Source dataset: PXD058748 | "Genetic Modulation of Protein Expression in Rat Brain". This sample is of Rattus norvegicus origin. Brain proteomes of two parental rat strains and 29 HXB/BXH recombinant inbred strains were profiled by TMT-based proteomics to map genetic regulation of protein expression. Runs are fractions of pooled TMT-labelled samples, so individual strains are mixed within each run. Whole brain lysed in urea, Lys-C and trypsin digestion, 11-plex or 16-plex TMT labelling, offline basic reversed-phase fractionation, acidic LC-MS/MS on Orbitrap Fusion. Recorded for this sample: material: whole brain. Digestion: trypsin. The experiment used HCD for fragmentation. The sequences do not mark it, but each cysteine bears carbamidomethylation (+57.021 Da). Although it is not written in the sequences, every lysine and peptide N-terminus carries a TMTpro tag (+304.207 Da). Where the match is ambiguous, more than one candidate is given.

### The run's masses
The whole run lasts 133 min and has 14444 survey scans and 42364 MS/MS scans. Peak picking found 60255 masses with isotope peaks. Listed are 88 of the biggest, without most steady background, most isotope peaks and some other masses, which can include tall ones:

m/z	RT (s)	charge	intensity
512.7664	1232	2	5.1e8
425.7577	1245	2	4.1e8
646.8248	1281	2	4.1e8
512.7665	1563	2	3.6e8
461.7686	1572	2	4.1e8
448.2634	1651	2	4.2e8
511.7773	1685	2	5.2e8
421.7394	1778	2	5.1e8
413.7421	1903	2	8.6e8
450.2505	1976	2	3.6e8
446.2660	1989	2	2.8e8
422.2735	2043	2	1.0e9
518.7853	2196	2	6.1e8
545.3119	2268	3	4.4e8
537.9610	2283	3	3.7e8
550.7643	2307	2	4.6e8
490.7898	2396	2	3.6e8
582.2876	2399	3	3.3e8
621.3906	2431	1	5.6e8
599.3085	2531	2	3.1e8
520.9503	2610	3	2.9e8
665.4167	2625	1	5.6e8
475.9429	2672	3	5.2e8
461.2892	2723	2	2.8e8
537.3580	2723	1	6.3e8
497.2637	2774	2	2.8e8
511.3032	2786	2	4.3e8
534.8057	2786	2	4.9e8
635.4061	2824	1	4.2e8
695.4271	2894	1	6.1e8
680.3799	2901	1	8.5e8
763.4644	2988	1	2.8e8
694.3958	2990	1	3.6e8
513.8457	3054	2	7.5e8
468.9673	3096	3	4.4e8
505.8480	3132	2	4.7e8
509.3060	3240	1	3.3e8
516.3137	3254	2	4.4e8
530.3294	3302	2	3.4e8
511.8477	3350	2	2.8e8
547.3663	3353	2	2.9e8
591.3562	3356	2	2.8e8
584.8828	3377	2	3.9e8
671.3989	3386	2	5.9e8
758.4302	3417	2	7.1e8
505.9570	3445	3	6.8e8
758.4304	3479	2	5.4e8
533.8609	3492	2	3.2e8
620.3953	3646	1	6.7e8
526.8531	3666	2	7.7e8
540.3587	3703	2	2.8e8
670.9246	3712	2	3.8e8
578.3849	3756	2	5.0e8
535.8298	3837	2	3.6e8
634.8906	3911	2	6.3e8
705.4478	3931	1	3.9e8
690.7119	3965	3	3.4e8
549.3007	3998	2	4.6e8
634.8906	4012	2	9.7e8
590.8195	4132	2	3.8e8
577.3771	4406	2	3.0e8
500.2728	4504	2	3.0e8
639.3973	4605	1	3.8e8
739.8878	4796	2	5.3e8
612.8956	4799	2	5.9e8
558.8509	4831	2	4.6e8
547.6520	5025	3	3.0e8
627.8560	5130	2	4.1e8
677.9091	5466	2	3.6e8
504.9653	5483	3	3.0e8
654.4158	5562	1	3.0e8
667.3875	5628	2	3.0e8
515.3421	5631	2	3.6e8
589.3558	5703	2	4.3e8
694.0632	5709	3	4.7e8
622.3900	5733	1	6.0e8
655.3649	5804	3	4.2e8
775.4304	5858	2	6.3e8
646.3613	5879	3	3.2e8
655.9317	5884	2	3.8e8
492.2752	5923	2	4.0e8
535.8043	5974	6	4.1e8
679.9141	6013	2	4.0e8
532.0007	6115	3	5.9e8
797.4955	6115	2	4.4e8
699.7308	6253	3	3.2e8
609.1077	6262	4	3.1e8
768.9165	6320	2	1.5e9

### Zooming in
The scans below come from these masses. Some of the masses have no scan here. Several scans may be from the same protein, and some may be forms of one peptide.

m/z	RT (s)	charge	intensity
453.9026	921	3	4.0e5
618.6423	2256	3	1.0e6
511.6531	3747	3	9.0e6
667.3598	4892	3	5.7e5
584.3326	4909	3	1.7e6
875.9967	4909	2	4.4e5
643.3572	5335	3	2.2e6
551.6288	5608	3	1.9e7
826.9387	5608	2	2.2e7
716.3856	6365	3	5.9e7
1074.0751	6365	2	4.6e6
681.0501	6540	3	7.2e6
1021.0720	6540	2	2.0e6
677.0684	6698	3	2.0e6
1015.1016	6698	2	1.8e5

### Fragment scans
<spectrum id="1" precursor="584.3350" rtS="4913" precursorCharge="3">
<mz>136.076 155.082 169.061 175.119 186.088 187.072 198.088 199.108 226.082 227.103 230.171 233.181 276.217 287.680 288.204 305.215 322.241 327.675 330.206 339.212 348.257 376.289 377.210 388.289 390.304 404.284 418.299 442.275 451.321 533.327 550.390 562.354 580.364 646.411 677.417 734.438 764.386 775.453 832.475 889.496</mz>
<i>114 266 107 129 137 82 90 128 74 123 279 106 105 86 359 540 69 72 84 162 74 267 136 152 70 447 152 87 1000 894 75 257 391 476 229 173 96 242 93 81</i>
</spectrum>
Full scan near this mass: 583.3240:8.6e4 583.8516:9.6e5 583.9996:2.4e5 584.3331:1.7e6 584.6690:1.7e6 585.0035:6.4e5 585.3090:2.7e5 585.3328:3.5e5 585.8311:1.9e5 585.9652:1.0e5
Match: VELEGGQGPEK (99%)
Protein: Integrin alpha-7 (Itga7, Q63258)
Fragment assignments:
- 451.32: y1
- 533.33: b2
- 305.22: tag ion
- 646.41: b3
- 404.28: b1
- 580.36: y2
- 376.29: a1
- 155.08: int(GP)
- 562.35: y2-H2O
- 775.45: b4
- 677.42: y3
- 734.44: y4
- 339.21: y3^2+
- 186.09: int(GQ)
- 199.11: int(PE-CO)
- 227.10: int(PE)
- 169.06: int(EG-H2O)
- 832.48: b5
- 330.21: y3-H2O^2+
- 187.07: int(EG)
- 889.50: b6

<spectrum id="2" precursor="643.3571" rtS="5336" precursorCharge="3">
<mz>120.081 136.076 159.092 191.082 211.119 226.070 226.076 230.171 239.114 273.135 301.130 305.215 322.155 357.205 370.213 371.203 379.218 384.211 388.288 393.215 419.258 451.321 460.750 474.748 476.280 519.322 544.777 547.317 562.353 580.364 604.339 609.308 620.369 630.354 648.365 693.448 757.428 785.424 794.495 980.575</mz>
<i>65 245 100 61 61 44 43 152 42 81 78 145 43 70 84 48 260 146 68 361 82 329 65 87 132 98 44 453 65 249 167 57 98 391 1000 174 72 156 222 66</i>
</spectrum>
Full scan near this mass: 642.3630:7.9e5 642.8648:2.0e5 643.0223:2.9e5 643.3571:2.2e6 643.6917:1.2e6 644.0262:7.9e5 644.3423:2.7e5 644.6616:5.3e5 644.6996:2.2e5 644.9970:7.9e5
Match: NGATHYWTLEK (99%)
Protein: Kinesin-like protein KIF1A (Kif1a, F1M4A4)
Fragment assignments:
- 648.37: b4
- 547.32: b3
- 630.35: b4-H2O
- 393.22: b5^2+
- 451.32: y1
- 580.36: y2
- 136.08: imm Y
- 794.50: y4
- 693.45: y3
- 785.42: b5
- 384.21: b5-H2O^2+
- 305.22: tag ion
- 476.28: b2
- 159.09: imm W
- 620.37: a4
- 519.32: a3
- 474.75: b6^2+
- 419.26: b1
- 273.14: int(HY-CO)
- 301.13: int(HY)
- 757.43: a5
- 980.58: y5
- 562.35: y2-H2O
- 211.12: int(TH-CO)
- 609.31: b8-H2O^2+
- 239.11: int(TH)

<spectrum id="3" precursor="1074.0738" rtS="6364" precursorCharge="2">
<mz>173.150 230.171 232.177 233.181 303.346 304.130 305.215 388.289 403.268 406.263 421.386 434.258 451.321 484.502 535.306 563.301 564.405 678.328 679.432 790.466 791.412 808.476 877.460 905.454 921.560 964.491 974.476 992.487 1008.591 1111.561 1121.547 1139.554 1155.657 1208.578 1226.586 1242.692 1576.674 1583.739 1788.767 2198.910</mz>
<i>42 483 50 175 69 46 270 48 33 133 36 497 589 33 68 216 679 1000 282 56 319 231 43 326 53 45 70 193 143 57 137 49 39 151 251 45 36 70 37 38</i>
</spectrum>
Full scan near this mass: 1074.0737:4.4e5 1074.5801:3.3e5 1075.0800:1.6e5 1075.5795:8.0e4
Match: EEDLNSFSIEDLK (99%)
Protein: Leukotriene A-4 hydrolase (Lta4h, P30349)
Fragment assignments:
- 678.33: b3
- 564.41: y2
- 451.32: y1
- 434.26: b1
- 905.45: b5
- 791.41: b4
- 679.43: y3
- 305.22: tag ion
- 1226.59: b8
- 808.48: y4
- 563.30: b2
- 992.49: b6
- 1208.58: b8-H2O
- 1008.59: y6
- 1121.55: b7-H2O
- 406.26: a1
- 974.48: b6-H2O
- 1583.74: b11
- 535.31: a2
- 1111.56: a7
- 790.47: y4-H2O
- 921.56: y5
- 1139.55: b7
- 1242.69: y8
- 964.49: a6
- 877.46: a5
- 1155.66: y7

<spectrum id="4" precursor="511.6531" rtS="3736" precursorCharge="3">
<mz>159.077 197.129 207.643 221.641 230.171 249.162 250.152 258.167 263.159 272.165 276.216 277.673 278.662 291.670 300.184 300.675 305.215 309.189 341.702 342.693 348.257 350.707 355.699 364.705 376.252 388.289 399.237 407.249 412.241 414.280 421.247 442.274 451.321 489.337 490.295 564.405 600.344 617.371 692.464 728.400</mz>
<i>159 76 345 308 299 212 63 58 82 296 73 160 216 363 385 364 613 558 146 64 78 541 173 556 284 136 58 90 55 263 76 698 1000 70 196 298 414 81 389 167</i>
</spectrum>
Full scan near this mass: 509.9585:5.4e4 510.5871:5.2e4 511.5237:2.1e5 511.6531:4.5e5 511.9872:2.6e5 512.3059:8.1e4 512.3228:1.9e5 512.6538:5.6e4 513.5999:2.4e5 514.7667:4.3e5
Match: HTGQIGALK (99%)
Protein: Threonine--tRNA ligase, mitochondrial (Tars2, Q68FW7)
Fragment assignments:
- 451.32: y1
- 442.27: b1
- 305.22: tag ion
- 364.71: b4^2+
- 600.34: b3
- 692.46: y4
- 300.68: b3^2+
- 291.67: b3-H2O^2+
- 221.64: b1^2+
- 564.41: y2
- 272.17: b2^2+
- 414.28: a1
- 355.70: b4-H2O^2+
- 728.40: b4
- 159.08: int(TG)
- 263.16: b2-H2O^2+
- 421.25: b5^2+
- 412.24: b5-H2O^2+

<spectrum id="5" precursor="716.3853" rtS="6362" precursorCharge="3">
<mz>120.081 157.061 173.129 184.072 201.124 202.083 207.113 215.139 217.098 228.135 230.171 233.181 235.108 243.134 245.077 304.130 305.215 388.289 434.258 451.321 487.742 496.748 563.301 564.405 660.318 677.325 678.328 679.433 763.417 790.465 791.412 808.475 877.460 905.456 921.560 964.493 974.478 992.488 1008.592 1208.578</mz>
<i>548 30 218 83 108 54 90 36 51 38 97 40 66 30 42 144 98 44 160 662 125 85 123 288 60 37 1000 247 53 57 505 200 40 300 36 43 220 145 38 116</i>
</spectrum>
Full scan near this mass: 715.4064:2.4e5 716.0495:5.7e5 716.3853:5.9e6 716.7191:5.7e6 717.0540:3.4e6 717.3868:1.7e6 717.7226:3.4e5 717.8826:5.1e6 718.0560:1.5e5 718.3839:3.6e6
The same neutral mass as scan 3, at another charge and at about the same time. Recurring here: that scan's b5, b6, y1, y2, y3, y4, y5 and y6.
Match: EEDLNSFSIEDLK (99%)
Protein: Leukotriene A-4 hydrolase (Lta4h, P30349)
Fragment assignments:
- 678.33: b3
- 451.32: y1
- 120.08: imm F
- 791.41: b4
- 905.46: b5
- 564.41: y2
- 679.43: y3
- 974.48: b6-H2O
- 173.13: int(SI-CO)
- 808.48: y4
- 434.26: b1
- 992.49: b6
- 563.30: b2
- 1208.58: b8-H2O
- 201.12: int(SI)
- 305.22: tag ion
- 207.11: int(SF-CO)
- 184.07: int(NS-H2O)
- 235.11: int(SF)
- 660.32: b3-H2O
- 790.47: y4-H2O
- 202.08: int(NS)
- 763.42: a4
- 217.10: int(SF-H2O)
- 964.49: a6
- 245.08: int(ED)
- 877.46: a5
- 1008.59: y6
- 228.14: int(LN)
- 215.14: int(IE-CO)
- 921.56: y5
- 243.13: int(IE)

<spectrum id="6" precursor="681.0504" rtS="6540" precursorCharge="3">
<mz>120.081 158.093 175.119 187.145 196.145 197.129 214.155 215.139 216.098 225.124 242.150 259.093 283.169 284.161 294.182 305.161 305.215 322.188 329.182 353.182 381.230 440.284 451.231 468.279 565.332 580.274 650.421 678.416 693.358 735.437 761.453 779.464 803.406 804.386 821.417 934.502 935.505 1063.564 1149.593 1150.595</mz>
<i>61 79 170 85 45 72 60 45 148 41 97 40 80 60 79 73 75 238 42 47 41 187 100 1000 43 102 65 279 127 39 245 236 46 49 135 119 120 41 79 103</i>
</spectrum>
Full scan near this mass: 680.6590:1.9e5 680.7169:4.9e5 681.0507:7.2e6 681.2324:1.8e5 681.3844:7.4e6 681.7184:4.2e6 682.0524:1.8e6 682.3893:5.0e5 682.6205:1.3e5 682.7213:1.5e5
Match: YPLTISQLQIEEFR (99%)
Protein: Carbonic anhydrase-related protein (Ca8, Q5PPN4)
Fragment assignments:
- 468.28: b1
- 678.42: b3
- 761.45: b4-H2O
- 322.19: y2
- 779.46: b4
- 440.28: a1
- 175.12: y1
- 216.10: int(SQ)
- 821.42: y6
- 693.36: y5
- 935.51: y7 13C
- 934.50: y7
- 1150.60: y9 13C
- 580.27: y4
- 451.23: y3
- 242.15: int(QL)
- 187.15: int(LT-CO)
- 1149.59: y9
- 158.09: y1-NH3
- 305.22: tag ion
- 305.16: y2-NH3
- 197.13: int(LT-H2O)
- 650.42: a3
- 120.08: imm F
- 214.16: int(QL-CO)
- 804.39: y6-NH3
- 803.41: y6-H2O
- 215.14: int(LT)
- 565.33: b2
- 329.18: int(ISQ)
- 259.09: int(EE)

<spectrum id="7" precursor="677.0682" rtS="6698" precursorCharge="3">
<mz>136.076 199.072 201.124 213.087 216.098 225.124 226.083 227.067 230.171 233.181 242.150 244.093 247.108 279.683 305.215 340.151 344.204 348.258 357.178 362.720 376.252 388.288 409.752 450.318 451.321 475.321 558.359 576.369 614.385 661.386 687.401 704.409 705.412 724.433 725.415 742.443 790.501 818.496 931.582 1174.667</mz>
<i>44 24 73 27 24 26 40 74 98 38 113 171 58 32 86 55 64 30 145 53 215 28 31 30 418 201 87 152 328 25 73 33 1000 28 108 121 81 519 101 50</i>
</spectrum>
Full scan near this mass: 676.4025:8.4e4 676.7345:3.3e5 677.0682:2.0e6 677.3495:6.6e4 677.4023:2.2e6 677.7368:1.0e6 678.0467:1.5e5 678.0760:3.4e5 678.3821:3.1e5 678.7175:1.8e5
Match: AVTEILQDIQYK (99%)
Protein: Carbonic anhydrase-related protein (Ca8, Q5PPN4)
Fragment assignments:
- 705.41: b4
- 818.50: b5
- 451.32: y1
- 614.39: y2
- 376.25: b1
- 475.32: b2
- 244.09: int(QD)
- 576.37: b3
- 357.18: int(LQD)
- 742.44: y3
- 242.15: int(LQ)
- 725.42: y3-NH3
- 931.58: b6
- 558.36: b3-H2O
- 305.22: tag ion
- 790.50: a5
- 201.12: int(VT)
- 687.40: b4-H2O
- 1174.67: b8
- 136.08: imm Y
- 348.26: a1
- 724.43: y3-H2O
- 216.10: int(QD-CO)

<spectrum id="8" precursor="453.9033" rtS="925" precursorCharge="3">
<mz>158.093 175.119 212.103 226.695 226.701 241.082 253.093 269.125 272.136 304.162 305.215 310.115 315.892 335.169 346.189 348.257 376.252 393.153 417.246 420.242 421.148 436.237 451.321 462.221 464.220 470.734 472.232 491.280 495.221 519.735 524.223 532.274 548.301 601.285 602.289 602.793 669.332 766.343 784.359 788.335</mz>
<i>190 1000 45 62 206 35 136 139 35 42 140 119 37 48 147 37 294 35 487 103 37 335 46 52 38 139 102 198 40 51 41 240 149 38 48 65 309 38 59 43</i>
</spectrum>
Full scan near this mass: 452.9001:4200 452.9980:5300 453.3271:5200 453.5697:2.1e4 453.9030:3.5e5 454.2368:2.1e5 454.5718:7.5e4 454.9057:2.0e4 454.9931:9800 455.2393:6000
Match: DRDHDLER (99%)
Protein: Myomegalin (Pde4dip, Q9WUJ3)
Fragment assignments:
- 175.12: y1
- 417.25: y3
- 669.33: y5
- 532.27: y4
- 158.09: y1-NH3
- 346.19: b3^2+
- 305.22: tag ion
- 470.73: y7^2+
- 253.09: int(DH)
- 420.24: b1
- 472.23: b5^2+
- 784.36: y6
- 462.22: y7-NH3^2+
- 335.17: y5^2+
- 304.16: y2
- 524.22: int(RDHD)
- 495.22: int(HDLE)
- 766.34: y6-H2O
- 272.14: int(RD)

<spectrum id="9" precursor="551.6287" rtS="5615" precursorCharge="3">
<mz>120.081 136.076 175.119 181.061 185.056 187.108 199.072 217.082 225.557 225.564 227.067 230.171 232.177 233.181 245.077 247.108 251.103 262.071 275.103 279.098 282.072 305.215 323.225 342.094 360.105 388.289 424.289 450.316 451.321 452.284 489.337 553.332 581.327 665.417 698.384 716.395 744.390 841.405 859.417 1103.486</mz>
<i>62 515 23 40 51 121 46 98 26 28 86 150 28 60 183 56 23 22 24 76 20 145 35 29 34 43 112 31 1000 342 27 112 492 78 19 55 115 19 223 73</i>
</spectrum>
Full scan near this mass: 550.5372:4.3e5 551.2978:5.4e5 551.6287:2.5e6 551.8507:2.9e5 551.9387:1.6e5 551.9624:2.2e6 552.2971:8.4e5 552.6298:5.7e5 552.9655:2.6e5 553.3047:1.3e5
Match: FEYDEDVK (99%)
Protein: Ubiquitin carboxyl-terminal hydrolase (Usp5, A6ILL7)
Fragment assignments:
- 451.32: y1
- 136.08: imm Y
- 581.33: b2
- 452.28: b1
- 859.42: b4
- 245.08: int(DE)
- 305.22: tag ion
- 744.39: b3
- 424.29: a1
- 553.33: a2
- 217.08: int(DE-CO)
- 227.07: int(DE-H2O)
- 665.42: y3
- 279.10: int(YD)
- 1103.49: b6
- 120.08: imm F
- 716.40: a3
- 360.11: int(DED)
- 342.09: int(DED-H2O)
- 251.10: int(YD-CO)
- 841.41: b4-H2O

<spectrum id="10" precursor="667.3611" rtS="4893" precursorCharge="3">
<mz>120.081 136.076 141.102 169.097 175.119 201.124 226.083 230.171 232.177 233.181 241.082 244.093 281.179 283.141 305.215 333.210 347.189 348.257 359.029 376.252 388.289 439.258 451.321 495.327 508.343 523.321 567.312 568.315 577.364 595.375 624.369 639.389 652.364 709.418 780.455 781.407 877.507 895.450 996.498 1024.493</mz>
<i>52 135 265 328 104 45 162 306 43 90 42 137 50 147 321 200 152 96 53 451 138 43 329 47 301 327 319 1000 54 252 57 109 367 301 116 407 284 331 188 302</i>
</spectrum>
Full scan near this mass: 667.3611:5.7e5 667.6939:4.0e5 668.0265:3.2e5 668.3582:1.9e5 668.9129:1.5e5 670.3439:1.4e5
Match: AFEENEVPANSGK (99%)
Protein: Oxysterol-binding protein-related protein 1 (Osbpl1a, Q8K4M9)
Fragment assignments:
- 376.25: b1
- 781.41: b4
- 652.36: b3
- 895.45: b5
- 451.32: y1
- 169.10: int(PA)
- 523.32: b2
- 305.22: tag ion
- 1024.49: b6
- 709.42: y4
- 508.34: y2
- 877.51: y6
- 141.10: int(PA-CO)
- 595.38: y3
- 996.50: a6
- 226.08: int(EN-H2O)
- 283.14: int(PAN)
- 244.09: int(EN)
- 780.46: y5
- 348.26: a1
- 624.37: a3
- 577.36: y3-H2O
- 120.08: imm F
- 495.33: a2
- 439.26: y6^2+

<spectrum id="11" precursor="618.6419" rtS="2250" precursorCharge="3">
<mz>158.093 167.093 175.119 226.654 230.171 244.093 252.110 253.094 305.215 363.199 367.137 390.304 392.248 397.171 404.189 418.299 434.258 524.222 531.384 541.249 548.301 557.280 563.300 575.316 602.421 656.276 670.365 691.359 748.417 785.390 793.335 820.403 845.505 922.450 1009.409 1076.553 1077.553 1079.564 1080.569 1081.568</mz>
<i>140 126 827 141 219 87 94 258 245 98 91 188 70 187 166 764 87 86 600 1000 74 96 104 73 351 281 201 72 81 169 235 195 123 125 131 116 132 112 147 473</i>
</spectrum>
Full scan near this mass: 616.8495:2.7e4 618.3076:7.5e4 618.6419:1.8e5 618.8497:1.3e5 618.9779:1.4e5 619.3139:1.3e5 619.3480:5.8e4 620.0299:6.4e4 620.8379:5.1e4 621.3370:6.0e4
Match: LLAQDSEHDHNDR (99%)
Protein: Voltage-dependent L-type calcium channel subunit beta-3 (Cacnb3, P54287)
Fragment assignments:
- 541.25: y4
- 175.12: y1
- 418.30: b1
- 531.38: b2
- 602.42: b3
- 656.28: y5
- 253.09: int(HD)
- 305.22: tag ion
- 793.34: y6
- 390.30: a1
- 397.17: y6^2+
- 404.19: y3
- 158.09: y1-NH3
- 1009.41: y8
- 845.51: b5
- 252.11: int(HN)
- 367.14: int(DHN)
- 244.09: int(QD)
- 524.22: y4-NH3

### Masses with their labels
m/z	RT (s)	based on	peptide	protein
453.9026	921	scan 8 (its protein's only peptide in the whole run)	DRDHDLER	Pde4dip (rests on one peptide)
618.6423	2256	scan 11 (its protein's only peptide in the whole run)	LLAQDSEHDHNDR	Cacnb3 (rests on one peptide)
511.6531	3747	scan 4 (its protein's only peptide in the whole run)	HTGQIGALK	Tars2 (rests on one peptide)
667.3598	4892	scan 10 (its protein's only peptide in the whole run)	AFEENEVPANSGK	Osbpl1a (rests on one peptide)
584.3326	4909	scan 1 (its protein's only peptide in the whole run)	VELEGGQGPEK	Itga7 (rests on one peptide)
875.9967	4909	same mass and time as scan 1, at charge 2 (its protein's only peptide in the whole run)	VELEGGQGPEK	Itga7 (rests on one peptide)
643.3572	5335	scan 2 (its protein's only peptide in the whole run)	NGATHYWTLEK	Kif1a (rests on one peptide)
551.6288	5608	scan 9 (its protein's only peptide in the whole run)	FEYDEDVK	Usp5 (rests on one peptide)
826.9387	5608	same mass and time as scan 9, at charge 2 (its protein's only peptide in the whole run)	FEYDEDVK	Usp5 (rests on one peptide)
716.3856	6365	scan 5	EEDLNSFSIEDLK	Lta4h
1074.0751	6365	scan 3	EEDLNSFSIEDLK	Lta4h
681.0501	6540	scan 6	YPLTISQLQIEEFR	Ca8
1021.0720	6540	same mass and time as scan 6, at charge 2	YPLTISQLQIEEFR	Ca8
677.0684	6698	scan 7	AVTEILQDIQYK	Ca8
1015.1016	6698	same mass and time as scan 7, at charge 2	AVTEILQDIQYK	Ca8

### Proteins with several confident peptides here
- Scans 6 and 7: 2 peptides of Carbonic anhydrase-related protein (Ca8, Q5PPN4). These scans cover residues 181-192 and 238-251 of its 290 residues.